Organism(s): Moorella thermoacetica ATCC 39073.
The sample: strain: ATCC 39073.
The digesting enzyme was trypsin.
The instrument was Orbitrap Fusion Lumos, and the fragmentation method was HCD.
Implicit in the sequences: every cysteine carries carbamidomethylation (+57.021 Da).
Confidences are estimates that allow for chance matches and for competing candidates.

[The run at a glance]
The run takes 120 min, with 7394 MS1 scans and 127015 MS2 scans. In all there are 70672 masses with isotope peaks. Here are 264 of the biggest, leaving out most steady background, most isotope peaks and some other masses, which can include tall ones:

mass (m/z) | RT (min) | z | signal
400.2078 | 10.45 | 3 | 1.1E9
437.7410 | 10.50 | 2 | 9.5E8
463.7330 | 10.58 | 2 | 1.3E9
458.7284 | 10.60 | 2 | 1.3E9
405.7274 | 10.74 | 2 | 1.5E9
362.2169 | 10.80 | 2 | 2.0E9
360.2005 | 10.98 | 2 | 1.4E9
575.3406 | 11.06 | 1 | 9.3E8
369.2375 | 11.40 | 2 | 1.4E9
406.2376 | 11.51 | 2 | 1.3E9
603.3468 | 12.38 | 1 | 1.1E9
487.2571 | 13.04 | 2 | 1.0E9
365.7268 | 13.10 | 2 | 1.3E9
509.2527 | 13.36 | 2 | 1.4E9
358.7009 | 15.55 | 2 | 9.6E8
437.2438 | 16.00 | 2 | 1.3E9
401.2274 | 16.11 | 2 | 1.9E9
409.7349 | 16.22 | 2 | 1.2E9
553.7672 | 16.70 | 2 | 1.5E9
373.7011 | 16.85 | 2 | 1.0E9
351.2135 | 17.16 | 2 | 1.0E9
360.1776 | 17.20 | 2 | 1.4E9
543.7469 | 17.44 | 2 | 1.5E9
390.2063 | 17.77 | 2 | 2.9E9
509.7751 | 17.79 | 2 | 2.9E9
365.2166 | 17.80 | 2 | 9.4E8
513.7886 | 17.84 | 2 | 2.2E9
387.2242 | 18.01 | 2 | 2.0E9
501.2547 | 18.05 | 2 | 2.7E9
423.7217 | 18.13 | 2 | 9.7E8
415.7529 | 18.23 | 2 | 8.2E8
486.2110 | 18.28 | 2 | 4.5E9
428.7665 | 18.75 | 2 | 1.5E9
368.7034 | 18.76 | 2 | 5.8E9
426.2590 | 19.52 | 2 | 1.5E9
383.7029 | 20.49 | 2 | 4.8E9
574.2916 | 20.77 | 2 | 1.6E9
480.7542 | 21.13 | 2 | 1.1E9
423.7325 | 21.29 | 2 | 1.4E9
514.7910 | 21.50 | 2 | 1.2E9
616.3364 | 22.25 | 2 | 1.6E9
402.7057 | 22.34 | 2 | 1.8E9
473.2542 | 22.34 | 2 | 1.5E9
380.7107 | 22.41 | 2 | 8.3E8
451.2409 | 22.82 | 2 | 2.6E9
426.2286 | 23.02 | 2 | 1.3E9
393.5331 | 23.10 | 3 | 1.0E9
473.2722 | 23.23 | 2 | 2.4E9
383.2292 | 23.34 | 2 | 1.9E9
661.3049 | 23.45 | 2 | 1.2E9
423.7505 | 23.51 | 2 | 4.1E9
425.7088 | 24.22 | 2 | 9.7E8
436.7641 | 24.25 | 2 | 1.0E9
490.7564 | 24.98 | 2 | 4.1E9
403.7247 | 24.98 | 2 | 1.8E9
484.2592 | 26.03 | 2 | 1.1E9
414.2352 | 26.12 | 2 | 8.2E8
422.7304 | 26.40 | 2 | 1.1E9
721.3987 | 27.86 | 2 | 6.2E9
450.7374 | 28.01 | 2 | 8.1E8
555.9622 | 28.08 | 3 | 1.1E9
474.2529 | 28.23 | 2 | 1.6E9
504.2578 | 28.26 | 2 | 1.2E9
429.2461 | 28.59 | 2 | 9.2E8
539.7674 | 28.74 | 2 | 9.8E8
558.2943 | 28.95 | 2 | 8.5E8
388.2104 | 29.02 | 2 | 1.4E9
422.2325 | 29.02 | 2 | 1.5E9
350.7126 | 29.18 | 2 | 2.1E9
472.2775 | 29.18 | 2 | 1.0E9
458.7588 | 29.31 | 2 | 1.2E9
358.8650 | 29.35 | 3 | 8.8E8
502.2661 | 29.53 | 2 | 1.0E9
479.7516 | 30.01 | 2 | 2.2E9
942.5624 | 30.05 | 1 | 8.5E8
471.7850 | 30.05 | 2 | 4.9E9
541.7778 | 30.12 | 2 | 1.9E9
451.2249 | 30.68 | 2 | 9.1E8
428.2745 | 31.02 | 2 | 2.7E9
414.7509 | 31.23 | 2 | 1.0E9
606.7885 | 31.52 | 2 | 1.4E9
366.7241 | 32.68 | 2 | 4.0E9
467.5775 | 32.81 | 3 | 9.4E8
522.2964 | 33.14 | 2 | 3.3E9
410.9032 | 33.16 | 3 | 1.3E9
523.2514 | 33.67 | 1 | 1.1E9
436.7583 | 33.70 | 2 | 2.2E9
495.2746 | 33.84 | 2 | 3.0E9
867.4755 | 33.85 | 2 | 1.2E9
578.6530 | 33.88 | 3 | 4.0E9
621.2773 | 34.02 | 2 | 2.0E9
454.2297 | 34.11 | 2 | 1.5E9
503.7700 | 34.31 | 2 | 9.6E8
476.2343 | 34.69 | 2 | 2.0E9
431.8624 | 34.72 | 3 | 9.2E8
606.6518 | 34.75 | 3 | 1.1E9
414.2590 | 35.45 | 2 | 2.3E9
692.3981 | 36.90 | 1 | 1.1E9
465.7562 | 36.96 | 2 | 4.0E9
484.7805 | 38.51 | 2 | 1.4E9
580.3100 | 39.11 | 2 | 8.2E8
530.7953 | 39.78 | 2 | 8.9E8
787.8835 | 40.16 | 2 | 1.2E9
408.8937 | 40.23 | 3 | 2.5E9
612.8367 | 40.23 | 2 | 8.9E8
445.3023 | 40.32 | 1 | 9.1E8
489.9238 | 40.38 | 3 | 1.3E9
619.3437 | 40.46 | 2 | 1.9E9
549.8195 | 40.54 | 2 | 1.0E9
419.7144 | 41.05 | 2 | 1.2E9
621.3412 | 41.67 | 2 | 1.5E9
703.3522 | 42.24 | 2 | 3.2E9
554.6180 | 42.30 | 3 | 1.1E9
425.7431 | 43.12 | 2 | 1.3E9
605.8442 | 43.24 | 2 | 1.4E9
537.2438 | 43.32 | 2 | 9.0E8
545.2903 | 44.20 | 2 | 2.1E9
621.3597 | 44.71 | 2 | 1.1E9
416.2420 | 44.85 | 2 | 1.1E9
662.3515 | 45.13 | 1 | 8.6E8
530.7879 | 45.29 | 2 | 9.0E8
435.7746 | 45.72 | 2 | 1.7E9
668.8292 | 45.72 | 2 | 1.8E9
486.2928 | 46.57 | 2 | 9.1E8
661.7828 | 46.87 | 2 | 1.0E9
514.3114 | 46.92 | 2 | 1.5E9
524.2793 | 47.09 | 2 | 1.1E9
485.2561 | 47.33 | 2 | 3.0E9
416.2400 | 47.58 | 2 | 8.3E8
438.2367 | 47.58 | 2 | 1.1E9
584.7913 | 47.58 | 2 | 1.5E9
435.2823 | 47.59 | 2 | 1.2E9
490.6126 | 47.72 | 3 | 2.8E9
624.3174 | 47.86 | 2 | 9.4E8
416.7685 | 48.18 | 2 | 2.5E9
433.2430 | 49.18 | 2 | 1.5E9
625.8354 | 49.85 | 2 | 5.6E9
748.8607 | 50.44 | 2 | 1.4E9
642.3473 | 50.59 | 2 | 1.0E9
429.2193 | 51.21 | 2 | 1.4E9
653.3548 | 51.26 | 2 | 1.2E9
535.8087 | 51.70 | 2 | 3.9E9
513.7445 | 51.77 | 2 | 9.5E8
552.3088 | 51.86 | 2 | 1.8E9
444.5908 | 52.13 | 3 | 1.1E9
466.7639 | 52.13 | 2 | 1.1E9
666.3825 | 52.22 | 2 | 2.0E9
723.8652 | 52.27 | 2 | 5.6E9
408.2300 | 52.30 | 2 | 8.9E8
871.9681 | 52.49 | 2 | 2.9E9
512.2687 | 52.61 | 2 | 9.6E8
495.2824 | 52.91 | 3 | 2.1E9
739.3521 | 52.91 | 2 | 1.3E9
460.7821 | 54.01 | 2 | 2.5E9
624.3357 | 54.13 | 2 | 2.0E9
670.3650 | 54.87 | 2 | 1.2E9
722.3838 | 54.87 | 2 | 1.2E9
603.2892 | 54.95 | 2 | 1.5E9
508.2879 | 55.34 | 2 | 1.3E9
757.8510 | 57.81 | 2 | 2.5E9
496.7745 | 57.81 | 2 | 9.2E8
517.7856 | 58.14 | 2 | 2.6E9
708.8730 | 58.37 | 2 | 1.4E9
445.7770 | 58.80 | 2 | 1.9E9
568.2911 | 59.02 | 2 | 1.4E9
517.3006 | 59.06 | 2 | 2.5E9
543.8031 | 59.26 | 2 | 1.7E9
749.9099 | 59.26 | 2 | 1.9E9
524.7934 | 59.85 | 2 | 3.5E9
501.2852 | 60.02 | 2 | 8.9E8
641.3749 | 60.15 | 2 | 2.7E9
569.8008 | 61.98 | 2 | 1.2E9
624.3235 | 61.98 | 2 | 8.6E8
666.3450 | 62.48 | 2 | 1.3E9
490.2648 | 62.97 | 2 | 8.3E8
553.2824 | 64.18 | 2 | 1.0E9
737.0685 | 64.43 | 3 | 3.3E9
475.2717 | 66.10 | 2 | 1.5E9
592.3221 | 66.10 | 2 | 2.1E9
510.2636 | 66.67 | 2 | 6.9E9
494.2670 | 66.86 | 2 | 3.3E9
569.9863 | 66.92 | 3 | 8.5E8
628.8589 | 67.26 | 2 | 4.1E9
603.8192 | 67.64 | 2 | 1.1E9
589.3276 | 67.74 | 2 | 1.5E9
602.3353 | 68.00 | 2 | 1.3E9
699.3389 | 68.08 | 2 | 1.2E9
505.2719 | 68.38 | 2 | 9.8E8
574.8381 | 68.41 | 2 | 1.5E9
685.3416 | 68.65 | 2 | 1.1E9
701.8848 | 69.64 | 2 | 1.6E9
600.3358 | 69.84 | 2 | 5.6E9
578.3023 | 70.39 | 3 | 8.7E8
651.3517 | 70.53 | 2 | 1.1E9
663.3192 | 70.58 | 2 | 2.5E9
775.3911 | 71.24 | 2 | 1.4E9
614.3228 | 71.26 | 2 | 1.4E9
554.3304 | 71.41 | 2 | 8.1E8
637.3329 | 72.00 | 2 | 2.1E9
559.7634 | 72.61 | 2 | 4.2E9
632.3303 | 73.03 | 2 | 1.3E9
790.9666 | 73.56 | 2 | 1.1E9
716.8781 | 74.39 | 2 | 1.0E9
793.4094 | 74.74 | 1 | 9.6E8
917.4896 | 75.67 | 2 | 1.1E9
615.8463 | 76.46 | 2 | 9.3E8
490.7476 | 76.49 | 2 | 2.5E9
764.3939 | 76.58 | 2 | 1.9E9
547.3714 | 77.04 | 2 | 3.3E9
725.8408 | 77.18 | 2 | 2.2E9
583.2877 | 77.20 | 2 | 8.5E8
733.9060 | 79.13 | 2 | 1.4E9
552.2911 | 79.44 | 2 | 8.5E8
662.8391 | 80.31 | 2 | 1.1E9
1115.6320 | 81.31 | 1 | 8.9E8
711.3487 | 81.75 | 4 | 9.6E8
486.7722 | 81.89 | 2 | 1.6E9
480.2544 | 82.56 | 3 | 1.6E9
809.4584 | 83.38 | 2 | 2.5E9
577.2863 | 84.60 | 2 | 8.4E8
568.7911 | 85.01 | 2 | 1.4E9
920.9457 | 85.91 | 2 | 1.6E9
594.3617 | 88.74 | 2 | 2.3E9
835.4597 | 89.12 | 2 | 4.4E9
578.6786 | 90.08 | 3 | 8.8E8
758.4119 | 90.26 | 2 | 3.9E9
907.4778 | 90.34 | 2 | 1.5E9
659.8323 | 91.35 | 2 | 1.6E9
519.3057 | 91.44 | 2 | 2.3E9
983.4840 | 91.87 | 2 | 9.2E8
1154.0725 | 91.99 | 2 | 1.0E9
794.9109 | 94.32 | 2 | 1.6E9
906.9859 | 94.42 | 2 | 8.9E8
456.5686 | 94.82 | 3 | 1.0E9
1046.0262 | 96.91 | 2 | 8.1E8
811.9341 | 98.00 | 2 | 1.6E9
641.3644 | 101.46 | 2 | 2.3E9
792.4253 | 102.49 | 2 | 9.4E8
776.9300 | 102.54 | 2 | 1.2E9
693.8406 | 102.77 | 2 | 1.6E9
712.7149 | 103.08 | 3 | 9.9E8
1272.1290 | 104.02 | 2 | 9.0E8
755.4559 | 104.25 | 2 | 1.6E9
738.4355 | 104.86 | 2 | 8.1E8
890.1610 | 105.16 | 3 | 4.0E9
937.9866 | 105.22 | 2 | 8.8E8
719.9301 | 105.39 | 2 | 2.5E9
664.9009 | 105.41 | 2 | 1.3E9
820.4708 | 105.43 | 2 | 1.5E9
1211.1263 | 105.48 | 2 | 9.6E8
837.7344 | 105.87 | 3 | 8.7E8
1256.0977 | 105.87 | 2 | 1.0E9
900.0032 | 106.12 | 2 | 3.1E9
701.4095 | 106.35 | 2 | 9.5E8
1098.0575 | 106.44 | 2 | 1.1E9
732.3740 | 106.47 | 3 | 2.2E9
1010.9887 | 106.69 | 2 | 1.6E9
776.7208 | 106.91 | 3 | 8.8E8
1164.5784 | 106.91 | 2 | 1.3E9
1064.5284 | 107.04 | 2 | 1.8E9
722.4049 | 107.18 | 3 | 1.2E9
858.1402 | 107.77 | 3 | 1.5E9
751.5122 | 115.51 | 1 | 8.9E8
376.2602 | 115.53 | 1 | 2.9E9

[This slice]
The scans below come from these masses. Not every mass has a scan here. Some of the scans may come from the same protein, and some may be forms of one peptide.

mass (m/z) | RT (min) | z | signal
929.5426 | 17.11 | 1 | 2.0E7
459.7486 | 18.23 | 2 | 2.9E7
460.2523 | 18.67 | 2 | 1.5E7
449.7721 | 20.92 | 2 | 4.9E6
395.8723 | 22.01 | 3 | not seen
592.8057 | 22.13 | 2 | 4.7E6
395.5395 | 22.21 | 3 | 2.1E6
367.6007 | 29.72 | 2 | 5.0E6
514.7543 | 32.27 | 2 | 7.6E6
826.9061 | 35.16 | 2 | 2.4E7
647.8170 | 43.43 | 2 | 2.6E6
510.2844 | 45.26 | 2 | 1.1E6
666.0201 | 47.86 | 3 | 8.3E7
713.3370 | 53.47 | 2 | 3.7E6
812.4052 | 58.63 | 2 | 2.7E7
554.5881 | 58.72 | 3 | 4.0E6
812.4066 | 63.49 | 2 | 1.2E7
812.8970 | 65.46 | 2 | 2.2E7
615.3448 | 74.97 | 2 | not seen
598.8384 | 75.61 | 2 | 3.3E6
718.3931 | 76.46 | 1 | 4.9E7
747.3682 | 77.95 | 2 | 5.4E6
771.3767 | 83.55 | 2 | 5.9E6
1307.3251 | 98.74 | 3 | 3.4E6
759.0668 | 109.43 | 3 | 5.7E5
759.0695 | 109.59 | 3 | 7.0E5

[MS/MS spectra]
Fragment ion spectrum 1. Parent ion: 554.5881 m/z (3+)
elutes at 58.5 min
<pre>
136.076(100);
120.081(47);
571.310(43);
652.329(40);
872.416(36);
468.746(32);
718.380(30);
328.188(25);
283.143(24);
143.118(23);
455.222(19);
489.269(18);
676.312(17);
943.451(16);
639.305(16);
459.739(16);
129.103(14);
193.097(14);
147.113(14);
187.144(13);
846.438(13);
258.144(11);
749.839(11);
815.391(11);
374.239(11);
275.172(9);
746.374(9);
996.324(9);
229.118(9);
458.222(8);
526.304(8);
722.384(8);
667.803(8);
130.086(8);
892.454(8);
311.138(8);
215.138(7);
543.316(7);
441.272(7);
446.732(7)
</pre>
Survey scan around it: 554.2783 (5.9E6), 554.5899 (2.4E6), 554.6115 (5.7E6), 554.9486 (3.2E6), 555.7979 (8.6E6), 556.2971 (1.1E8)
What it could be:
1. YFNGEDPGIIQTAAK with a calcium ion in place of two protons (+37.947 Da) (unlocalised) | 35%
2. something else | 65%
Explained peaks: 120.081 [Imm-F], 129.103 [y1-H2O], 130.086 [y1-NH3], 136.076 [Imm-Y], 147.113 [y1], 283.143 [a2], 311.138 [b2], 667.803 [y13-NH3^2], 676.312 [y13^2], 749.839 [y14^2]

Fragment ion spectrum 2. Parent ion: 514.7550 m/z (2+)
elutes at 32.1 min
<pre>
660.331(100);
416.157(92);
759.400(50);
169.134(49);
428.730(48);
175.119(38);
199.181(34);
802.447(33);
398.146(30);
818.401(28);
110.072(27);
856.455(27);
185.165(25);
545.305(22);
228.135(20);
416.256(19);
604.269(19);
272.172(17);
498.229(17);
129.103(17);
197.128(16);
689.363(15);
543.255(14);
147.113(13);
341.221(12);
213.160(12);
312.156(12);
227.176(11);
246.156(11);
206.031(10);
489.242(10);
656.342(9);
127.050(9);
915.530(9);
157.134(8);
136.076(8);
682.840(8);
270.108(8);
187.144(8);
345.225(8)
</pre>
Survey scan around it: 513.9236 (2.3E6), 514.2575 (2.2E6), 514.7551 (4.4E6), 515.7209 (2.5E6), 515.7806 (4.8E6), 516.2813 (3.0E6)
What it could be:
1. GDPVDEAGLR | 99%
Explained peaks: 175.119 [y1], 270.108 [b3], 312.156 [int(DPV)], 345.225 [y3], 428.730 [y8^2], 545.305 [y5], 660.331 [y6], 759.400 [y7], 856.455 [y8]

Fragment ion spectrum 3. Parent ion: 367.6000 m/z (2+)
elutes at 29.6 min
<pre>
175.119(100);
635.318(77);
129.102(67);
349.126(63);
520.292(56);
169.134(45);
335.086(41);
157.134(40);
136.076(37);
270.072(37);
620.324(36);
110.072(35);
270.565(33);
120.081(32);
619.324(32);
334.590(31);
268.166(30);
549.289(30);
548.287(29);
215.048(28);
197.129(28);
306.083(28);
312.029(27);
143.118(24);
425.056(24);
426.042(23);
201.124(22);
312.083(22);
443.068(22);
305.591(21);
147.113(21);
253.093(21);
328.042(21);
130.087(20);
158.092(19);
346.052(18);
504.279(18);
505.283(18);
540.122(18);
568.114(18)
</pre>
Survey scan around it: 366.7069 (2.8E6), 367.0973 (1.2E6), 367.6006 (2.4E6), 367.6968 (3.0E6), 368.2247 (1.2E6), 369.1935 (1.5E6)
What it could be: no peptide assigned

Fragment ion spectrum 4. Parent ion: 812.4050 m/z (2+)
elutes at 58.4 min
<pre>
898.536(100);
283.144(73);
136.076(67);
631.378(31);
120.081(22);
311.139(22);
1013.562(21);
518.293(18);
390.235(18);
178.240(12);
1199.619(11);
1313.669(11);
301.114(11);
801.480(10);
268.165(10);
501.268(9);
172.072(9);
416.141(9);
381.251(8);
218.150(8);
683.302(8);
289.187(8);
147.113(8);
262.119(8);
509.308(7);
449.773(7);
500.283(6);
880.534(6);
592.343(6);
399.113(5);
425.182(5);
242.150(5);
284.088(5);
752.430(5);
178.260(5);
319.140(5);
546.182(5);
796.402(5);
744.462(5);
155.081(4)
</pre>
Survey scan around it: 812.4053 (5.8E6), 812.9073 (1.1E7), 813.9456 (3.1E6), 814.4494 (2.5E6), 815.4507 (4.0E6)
What it could be:
1. YFNGEDPGIIQTAAK | 99%
Explained peaks: 120.081 [Imm-F], 136.076 [Imm-Y], 147.113 [y1], 155.081 [int(PG)], 172.072 [int(NG)], 218.150 [y2], 242.150 [int(IQ)], 262.119 [int(FN)], 268.165 [int(PGI)], 283.144 [a2], 289.187 [y3], 301.114 [int(NGE)], 311.139 [b2], 319.140 [int(FNG)], 381.251 [int(PGII)], 390.235 [y4], 416.141 [int(NGED)], 425.182 [b3], 449.773 [y9^2], 500.283 [y5-H2O], 501.268 [y5-NH3], 509.308 [int(PGIIQ)], 518.293 [y5], 631.378 [y6], 744.462 [y7], 801.480 [y8], 898.536 [y9], 1013.562 [y10], 1199.619 [y12], 1313.669 [y13]

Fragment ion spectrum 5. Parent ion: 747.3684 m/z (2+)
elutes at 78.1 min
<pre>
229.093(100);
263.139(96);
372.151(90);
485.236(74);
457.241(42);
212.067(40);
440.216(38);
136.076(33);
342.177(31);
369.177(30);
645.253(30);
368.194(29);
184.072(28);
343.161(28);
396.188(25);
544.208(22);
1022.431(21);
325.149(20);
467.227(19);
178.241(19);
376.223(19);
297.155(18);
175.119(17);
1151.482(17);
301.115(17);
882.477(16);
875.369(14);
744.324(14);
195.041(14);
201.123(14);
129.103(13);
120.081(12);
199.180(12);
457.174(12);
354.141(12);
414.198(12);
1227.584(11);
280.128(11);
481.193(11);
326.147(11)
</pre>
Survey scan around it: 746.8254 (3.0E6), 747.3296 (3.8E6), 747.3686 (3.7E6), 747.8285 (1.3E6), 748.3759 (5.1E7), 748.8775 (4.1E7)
What it could be: no confident match

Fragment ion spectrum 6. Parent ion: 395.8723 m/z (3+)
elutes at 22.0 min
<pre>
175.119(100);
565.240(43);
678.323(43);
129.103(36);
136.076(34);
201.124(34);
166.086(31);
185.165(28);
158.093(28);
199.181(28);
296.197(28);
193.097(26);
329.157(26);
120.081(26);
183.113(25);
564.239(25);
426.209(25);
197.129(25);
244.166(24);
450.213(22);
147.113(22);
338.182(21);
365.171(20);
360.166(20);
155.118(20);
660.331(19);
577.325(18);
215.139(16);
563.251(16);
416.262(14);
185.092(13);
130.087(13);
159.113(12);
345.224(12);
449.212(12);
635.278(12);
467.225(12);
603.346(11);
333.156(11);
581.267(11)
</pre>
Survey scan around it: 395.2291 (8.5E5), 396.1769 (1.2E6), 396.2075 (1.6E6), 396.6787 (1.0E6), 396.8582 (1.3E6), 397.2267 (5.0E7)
What it could be:
1. RGDPVDEAGLR at M+1 | 99%
Explained peaks: 158.093 [y1-NH3], 175.119 [y1], 329.157 [b3], 345.224 [y3], 416.262 [y4], 426.209 [b4], 449.212 [b9^2], 660.331 [y6]

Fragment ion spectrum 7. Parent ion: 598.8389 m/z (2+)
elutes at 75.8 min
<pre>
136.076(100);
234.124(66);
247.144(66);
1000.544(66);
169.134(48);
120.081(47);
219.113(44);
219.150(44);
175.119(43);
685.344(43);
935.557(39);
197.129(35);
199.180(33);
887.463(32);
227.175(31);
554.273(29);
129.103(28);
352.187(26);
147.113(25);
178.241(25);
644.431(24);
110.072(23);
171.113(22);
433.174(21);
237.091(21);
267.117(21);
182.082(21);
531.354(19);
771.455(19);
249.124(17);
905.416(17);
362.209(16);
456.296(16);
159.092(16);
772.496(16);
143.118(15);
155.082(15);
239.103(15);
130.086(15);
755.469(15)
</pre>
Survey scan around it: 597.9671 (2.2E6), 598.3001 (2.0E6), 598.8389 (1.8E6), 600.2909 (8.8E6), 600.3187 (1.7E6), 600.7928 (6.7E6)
What it could be:
1. NFYQLGIITK | 99%
Explained peaks: 120.081 [Imm-F], 129.103 [y1-H2O], 130.086 [y1-NH3], 136.076 [Imm-Y], 147.113 [y1], 234.124 [a2], 531.354 [y5], 644.431 [y6], 755.469 [y7-NH3], 772.496 [y7], 935.557 [y8]

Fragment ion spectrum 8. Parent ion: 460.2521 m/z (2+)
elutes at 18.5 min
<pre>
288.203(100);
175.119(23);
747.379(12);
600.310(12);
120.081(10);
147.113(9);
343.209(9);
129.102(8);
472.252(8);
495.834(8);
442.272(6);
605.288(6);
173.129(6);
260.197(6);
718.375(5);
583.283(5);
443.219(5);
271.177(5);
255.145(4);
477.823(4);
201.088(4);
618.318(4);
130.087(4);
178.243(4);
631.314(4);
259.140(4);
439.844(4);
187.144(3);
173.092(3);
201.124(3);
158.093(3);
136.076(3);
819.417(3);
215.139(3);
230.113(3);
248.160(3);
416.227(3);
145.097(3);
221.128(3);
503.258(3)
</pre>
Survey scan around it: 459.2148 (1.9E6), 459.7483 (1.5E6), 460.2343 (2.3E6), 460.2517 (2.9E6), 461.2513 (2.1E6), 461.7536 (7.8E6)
What it could be:
1. VTIEETAR at M+1 | 90%
2. VTITEEAR at M+1 | 5%
The fragments do not clearly separate these candidates.
Explained peaks, taking the likeliest candidate: 158.093 [y1-NH3], 173.129 [a2], 175.119 [y1], 201.124 [b2], 230.113 [y4-NH3^2], 605.288 [y5], 718.375 [y6], 819.417 [y7]

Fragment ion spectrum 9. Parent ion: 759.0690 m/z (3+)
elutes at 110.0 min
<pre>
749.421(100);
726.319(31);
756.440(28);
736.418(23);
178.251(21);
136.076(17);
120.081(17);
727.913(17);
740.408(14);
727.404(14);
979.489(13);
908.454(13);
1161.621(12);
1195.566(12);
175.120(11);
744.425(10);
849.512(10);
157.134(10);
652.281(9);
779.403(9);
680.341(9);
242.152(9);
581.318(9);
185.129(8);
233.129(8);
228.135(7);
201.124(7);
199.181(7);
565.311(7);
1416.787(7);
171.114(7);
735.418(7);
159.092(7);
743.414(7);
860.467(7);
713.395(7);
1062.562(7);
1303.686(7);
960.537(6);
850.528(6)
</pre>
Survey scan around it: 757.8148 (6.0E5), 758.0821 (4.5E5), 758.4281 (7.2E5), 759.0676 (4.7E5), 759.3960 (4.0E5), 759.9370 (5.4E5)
What it could be:
1. VPGIAAIAVGMVSEAEVDYNLR at M+1 | 90%
Explained peaks: 136.076 [Imm-Y], 175.120 [y1], 565.311 [y4], 680.341 [y5], 779.403 [y6], 849.512 [b10], 908.454 [y7], 979.489 [y8], 1195.566 [y10]

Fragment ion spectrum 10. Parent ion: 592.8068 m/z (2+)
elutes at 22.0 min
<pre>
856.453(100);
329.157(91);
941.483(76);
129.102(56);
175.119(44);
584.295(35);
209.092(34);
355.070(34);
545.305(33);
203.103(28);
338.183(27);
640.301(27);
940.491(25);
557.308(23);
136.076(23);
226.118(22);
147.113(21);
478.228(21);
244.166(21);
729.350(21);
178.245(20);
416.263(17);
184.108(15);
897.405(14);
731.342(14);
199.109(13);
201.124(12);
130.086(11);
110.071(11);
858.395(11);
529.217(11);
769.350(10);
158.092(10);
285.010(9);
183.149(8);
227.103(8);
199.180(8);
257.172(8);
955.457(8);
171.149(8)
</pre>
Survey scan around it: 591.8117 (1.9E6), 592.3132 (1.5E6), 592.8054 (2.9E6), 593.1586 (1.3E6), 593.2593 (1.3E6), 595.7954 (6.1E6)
Against scan 2, this peptide measures about 156.10 Da heavier. The peaks in common include scan 2's y1, y5 and y8.
What it could be:
1. RGDPVDEAGLR | 99%
Explained peaks: 158.092 [y1-NH3], 175.119 [y1], 329.157 [b3], 416.263 [y4], 545.305 [y5], 584.295 [parent-NH3^2], 640.301 [b6], 769.350 [b7], 856.453 [y8], 897.405 [b9]

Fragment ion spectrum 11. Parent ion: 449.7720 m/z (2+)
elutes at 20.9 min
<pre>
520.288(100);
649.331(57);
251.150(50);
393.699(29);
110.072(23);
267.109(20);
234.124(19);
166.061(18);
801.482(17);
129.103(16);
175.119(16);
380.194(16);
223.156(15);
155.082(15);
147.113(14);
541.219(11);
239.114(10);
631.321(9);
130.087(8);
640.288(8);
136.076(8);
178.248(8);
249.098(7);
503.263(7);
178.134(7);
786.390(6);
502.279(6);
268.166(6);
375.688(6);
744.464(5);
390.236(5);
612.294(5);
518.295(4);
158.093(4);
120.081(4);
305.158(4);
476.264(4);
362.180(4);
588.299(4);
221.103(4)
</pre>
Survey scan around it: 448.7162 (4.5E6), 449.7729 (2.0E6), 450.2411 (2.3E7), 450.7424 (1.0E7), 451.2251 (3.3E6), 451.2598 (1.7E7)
Relative to scan 4, the neutral mass is about 725.27 Da lighter. The peaks in common include scan 4's y1, y4, y5, y7 and y8.
What it could be:
1. PGIIQTAAK | 90%
Explained peaks: 129.103 [y1-H2O], 130.087 [y1-NH3], 147.113 [y1], 155.082 [b2], 268.166 [b3], 390.236 [y4], 518.295 [y5], 744.464 [y7], 801.482 [y8]

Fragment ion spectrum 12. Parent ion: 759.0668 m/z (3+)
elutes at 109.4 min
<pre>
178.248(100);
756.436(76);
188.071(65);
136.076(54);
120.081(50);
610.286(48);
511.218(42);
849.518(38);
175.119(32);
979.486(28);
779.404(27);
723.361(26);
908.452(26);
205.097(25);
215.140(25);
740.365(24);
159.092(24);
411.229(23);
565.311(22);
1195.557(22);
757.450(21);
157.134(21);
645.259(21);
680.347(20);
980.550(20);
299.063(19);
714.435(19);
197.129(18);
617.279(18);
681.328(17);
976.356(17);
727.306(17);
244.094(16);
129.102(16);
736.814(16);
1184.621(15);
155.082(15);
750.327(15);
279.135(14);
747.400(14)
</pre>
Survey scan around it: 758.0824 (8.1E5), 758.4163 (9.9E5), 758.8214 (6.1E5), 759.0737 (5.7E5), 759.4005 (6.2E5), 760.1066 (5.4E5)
What it could be:
1. VPGIAAIAVGMVSEAEVDYNLR at M+1 | 90%
Explained peaks: 136.076 [Imm-Y], 175.119 [y1], 197.129 [b2], 565.311 [y4], 680.347 [y5], 779.404 [y6], 849.518 [b10], 908.452 [y7], 979.486 [y8], 980.550 [b11], 1195.557 [y10]

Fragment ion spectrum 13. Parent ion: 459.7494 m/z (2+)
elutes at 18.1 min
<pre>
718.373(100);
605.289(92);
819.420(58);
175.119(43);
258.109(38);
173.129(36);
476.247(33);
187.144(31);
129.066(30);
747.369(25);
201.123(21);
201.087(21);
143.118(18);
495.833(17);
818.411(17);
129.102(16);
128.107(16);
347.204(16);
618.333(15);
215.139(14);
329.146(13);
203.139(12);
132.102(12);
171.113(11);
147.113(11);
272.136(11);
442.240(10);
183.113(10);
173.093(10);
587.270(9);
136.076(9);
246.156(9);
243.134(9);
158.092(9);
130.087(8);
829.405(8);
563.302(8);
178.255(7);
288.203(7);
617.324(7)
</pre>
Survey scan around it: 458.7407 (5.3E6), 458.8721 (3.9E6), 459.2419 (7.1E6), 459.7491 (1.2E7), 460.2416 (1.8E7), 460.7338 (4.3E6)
What it could be:
1. VTIEETAR | 99%
Explained peaks: 158.092 [y1-NH3], 173.093 [int(TA)], 173.129 [a2], 175.119 [y1], 183.113 [b2-H2O], 187.144 [int(TI-CO)], 201.123 [b2], 215.139 [int(TI)], 243.134 [int(IE)], 246.156 [y2], 347.204 [y3], 476.247 [y4], 605.289 [y5], 718.373 [y6], 819.420 [y7]

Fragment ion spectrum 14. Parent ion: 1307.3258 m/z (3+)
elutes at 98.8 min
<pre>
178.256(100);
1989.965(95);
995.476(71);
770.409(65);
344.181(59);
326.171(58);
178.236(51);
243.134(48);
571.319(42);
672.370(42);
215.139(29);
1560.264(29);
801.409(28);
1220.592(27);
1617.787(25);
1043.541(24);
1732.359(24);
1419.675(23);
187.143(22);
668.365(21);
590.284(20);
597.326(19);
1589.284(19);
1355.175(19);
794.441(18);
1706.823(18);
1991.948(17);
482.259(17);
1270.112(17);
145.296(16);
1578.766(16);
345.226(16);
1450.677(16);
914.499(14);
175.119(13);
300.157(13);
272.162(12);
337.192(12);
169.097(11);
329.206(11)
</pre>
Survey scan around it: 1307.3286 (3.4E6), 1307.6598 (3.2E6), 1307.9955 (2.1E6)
What it could be:
1. LETIGTAGGPAIEAVVYTSVPADKENYEEIETPEGIR at M+1 | 90%
Explained peaks: 169.097 [int(PA)], 175.119 [y1], 215.139 [a2], 243.134 [b2], 272.162 [int(TIG)], 300.157 [int(EAV)], 326.171 [b3-H2O], 344.181 [b3], 345.226 [y3], 482.259 [int(PAIEA)], 571.319 [y5], 597.326 [b6-H2O], 668.365 [b7-H2O], 672.370 [y6], 801.409 [y7], 914.499 [y8], 995.476 [y17^2], 1043.541 [y9], 1220.592 [y21^2], 1270.112 [y22^2], 1355.175 [y24^2], 1419.675 [y25^2], 1560.264 [y28^2], 1706.823 [y14], 1989.965 [y17]

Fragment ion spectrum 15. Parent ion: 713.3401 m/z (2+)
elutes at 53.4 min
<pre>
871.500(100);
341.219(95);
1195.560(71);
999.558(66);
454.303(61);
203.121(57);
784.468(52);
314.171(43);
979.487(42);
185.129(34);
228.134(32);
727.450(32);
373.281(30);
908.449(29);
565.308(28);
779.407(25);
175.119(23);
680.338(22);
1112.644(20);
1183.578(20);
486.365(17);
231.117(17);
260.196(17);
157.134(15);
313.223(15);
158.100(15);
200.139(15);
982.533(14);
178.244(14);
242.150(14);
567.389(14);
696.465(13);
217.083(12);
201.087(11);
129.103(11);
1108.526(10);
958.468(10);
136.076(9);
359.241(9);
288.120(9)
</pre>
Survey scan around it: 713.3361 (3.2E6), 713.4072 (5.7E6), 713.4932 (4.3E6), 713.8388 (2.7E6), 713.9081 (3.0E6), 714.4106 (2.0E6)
What it could be:
1. MVSEAEVDYNLR | 99%
Explained peaks: 136.076 [Imm-Y], 175.119 [y1], 203.121 [a2], 231.117 [b2], 288.120 [int(SEA)], 565.308 [y4], 680.338 [y5], 779.407 [y6], 908.449 [y7], 979.487 [y8], 1108.526 [y9], 1195.560 [y10]

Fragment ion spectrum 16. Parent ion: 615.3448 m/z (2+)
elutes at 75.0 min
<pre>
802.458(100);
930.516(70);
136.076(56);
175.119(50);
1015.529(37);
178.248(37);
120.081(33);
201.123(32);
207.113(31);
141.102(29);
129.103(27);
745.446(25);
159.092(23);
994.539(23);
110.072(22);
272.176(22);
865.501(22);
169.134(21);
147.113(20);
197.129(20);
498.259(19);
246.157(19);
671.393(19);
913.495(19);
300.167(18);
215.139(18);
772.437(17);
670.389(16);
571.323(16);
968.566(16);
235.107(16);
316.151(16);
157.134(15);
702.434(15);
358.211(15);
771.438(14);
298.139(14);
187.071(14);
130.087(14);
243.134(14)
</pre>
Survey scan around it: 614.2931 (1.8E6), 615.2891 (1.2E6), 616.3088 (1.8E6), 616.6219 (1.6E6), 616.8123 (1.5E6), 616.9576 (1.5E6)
What it could be:
1. IWQGPVFQVR | 85%
2. something else | 15%
Explained peaks: 120.081 [Imm-F], 159.092 [Imm-W], 175.119 [y1], 272.176 [a2], 300.167 [b2], 571.323 [int(PVFQV)], 802.458 [y7], 913.495 [y8-NH3], 930.516 [y8]

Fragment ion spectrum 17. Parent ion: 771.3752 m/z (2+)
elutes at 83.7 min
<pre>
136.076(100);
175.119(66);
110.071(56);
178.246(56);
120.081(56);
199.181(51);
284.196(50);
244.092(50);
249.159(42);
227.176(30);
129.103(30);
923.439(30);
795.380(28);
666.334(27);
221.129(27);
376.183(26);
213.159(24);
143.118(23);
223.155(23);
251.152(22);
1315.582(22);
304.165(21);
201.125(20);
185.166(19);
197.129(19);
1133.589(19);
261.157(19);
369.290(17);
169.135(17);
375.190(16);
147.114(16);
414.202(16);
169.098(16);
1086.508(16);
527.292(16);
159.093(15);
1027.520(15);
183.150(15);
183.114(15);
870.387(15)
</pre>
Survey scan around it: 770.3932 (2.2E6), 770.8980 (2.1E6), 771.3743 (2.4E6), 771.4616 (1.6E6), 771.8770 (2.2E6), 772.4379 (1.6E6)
What it could be:
1. LLDNYQEAMAFAR | 99%
Explained peaks: 120.081 [Imm-F], 136.076 [Imm-Y], 175.119 [y1], 199.181 [a2], 227.176 [b2], 666.334 [y6], 795.380 [y7], 923.439 [y8], 1086.508 [y9], 1315.582 [y11]

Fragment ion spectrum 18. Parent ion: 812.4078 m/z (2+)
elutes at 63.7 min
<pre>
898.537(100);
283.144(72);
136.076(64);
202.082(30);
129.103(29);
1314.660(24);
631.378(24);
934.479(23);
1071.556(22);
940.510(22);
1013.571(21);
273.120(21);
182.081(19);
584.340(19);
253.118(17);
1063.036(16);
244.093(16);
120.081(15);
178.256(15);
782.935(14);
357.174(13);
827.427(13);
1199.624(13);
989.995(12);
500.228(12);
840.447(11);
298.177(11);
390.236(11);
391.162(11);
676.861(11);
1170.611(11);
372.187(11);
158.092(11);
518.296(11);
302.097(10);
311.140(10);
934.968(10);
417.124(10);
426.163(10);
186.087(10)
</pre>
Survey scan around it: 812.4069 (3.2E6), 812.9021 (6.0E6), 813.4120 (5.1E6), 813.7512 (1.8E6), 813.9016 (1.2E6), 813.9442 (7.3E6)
The same precursor as scan 4, but 5 min later. Recurring here: that scan's b2, y4, y5, y6, y9, y10 and y12.
What it could be:
1. YFNGEDPGIIQTAAK | 99%
Explained peaks: 120.081 [Imm-F], 129.103 [y1-H2O], 136.076 [Imm-Y], 283.144 [a2], 302.097 [int(GED)], 311.140 [b2], 372.187 [int(QTAA)], 390.236 [y4], 518.296 [y5], 631.378 [y6], 898.537 [y9], 1013.571 [y10], 1199.624 [y12]

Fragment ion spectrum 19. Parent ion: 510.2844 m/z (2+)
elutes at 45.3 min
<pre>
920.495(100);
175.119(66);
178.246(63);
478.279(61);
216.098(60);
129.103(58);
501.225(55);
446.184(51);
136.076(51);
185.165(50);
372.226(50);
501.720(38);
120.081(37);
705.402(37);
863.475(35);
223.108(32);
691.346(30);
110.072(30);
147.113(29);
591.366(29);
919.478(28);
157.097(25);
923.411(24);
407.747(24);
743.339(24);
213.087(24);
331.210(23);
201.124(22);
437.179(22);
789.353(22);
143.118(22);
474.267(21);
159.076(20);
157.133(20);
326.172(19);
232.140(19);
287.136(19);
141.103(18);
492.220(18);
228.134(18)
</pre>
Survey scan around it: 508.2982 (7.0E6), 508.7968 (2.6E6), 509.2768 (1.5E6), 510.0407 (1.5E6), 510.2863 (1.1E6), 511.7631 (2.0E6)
What it could be:
1. VGGTNLFVGR | 99%
Explained peaks: 120.081 [Imm-F], 129.103 [a2], 157.097 [b2], 175.119 [y1], 216.098 [int(GGT)], 232.140 [y2], 331.210 [y3], 478.279 [y4], 591.366 [y5], 705.402 [y6], 863.475 [y8], 920.495 [y9]

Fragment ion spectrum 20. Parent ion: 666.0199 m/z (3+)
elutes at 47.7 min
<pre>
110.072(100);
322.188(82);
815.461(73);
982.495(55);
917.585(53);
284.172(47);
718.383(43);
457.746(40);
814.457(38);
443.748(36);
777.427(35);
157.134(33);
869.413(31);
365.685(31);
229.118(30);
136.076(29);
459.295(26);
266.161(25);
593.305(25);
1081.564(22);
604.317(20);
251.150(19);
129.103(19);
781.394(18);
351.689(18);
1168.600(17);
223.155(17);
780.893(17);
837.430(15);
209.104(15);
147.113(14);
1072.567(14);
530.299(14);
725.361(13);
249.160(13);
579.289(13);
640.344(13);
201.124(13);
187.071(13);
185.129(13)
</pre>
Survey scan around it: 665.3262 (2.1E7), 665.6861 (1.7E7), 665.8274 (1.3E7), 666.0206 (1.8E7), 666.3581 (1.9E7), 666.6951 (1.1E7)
What it could be: unidentified

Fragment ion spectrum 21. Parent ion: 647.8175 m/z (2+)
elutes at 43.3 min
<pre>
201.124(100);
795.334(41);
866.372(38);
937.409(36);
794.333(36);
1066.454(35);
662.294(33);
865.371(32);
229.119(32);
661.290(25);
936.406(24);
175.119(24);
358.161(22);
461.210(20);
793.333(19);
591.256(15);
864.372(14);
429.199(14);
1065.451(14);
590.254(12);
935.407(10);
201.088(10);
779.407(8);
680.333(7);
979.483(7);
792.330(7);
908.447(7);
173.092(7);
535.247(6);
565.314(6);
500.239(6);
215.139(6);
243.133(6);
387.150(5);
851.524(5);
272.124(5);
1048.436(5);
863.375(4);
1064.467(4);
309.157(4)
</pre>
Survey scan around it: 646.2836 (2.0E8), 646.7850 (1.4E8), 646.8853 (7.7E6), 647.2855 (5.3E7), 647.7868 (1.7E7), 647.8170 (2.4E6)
Relative to scan 15, this peptide measures about 131.05 Da lighter. The peaks in common include that scan's y1, y4, y5, y6, y7 and y8.
What it could be:
1. VSEAEVDYNLR | 90%
Explained peaks: 175.119 [y1], 565.314 [y4], 680.333 [y5], 779.407 [y6], 908.447 [y7], 979.483 [y8]

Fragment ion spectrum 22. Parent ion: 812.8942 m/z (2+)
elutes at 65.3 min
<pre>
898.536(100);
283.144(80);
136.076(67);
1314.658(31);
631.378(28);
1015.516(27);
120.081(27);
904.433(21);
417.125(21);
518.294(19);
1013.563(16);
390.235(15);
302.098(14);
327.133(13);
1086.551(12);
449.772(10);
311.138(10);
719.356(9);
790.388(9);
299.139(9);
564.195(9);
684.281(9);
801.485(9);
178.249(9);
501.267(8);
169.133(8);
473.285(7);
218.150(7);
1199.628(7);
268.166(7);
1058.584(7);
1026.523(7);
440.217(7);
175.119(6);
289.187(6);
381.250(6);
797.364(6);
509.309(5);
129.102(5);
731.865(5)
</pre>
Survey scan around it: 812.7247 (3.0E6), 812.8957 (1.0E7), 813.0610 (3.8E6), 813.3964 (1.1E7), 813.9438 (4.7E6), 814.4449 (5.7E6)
Against scan 18, the neutral mass is about 0.97 Da heavier. The peaks in common include that scan's b2, y4, y5, y6, y9, y10 and y12.
What it could be:
1. YFN(+0.98)GEDPGIIQTAAK | 99%
Explained peaks: 120.081 [Imm-F], 129.102 [y1-H2O], 136.076 [Imm-Y], 218.150 [y2], 268.166 [int(PGI)], 283.144 [a2], 289.187 [y3], 302.098 [int(N(+0.98)GE)], 311.138 [b2], 381.250 [int(PGII)], 390.235 [y4], 417.125 [int(N(+0.98)GED)], 449.772 [y9^2], 501.267 [y5-NH3], 509.309 [int(PGIIQ)], 518.294 [y5], 631.378 [y6], 801.485 [y8], 898.536 [y9], 1013.563 [y10], 1199.628 [y12], 1314.658 [y13]

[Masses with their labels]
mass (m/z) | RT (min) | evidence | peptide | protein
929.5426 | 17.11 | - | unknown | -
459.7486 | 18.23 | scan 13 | VTIEETAR | Uncharacterized protein (Q2RIG1)
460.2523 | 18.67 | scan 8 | VTIEETAR at M+1 | Uncharacterized protein (Q2RIG1)
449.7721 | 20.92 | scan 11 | PGIIQTAAK | Aldo/keto reductase (Q2RJW0)
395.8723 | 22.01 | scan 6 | RGDPVDEAGLR at M+1 | Uncharacterized protein (Q2RIG1)
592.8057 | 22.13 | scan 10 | RGDPVDEAGLR | Uncharacterized protein (Q2RIG1)
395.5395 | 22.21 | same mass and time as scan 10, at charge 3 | RGDPVDEAGLR | Uncharacterized protein (Q2RIG1)
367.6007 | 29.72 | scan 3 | unknown | -
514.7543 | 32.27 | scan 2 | GDPVDEAGLR | Uncharacterized protein (Q2RIG1)
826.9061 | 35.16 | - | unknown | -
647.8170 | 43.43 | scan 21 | VSEAEVDYNLR | Aldo/keto reductase (Q2RJW0)
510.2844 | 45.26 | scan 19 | VGGTNLFVGR | Glycosyltransferase (Q2RHF8)
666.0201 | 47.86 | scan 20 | unknown | -
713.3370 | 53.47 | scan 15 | MVSEAEVDYNLR | Aldo/keto reductase (Q2RJW0)
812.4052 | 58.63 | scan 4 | YFNGEDPGIIQTAAK | Aldo/keto reductase (Q2RJW0)
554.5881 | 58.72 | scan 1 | YFNGEDPGIIQTAAK + a calcium ion in place of two protons (+37.947 Da) (site open) (only a guess) | Aldo/keto reductase (Q2RJW0), if the peptide is right
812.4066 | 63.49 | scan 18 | YFNGEDPGIIQTAAK | Aldo/keto reductase (Q2RJW0)
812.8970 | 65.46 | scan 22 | YFN(+0.98)GEDPGIIQTAAK | Aldo/keto reductase (Q2RJW0)
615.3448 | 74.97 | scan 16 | IWQGPVFQVR | Glycosyltransferase (Q2RHF8)
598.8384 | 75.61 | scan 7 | NFYQLGIITK | Glycosyltransferase (Q2RHF8)
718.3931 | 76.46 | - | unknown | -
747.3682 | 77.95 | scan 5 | unknown | -
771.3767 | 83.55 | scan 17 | LLDNYQEAMAFAR | Aldo/keto reductase (Q2RJW0)
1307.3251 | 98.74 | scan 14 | LETIGTAGGPAIEAVVYTSVPADKENYEEIETPEGIR at M+1 | Uncharacterized protein (Q2RIG1)
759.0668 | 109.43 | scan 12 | VPGIAAIAVGMVSEAEVDYNLR at M+1 | Aldo/keto reductase (Q2RJW0)
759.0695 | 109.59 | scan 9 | VPGIAAIAVGMVSEAEVDYNLR at M+1 | Aldo/keto reductase (Q2RJW0)

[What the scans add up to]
- Scans 2, 6, 8, 10, 13 and 14: 4 peptides of Uncharacterized protein (Moth_1468, Q2RIG1). These scans cover residues 3-10, 24-60 and 65-75 of its 95 residues.
- Scans 4, 9, 11, 12, 15, 17, 18, 21 and 22: 6 peptides of Aldo/keto reductase (Moth_0964, Q2RJW0). These scans cover residues 231-243 and 245-281 of its 337 residues. Scan 1 may belong here too.
- Scans 7, 16 and 19: 3 peptides of Glycosyltransferase (Moth_1831, Q2RHF8). These scans cover residues 214-233 and 257-266 of its 473 residues.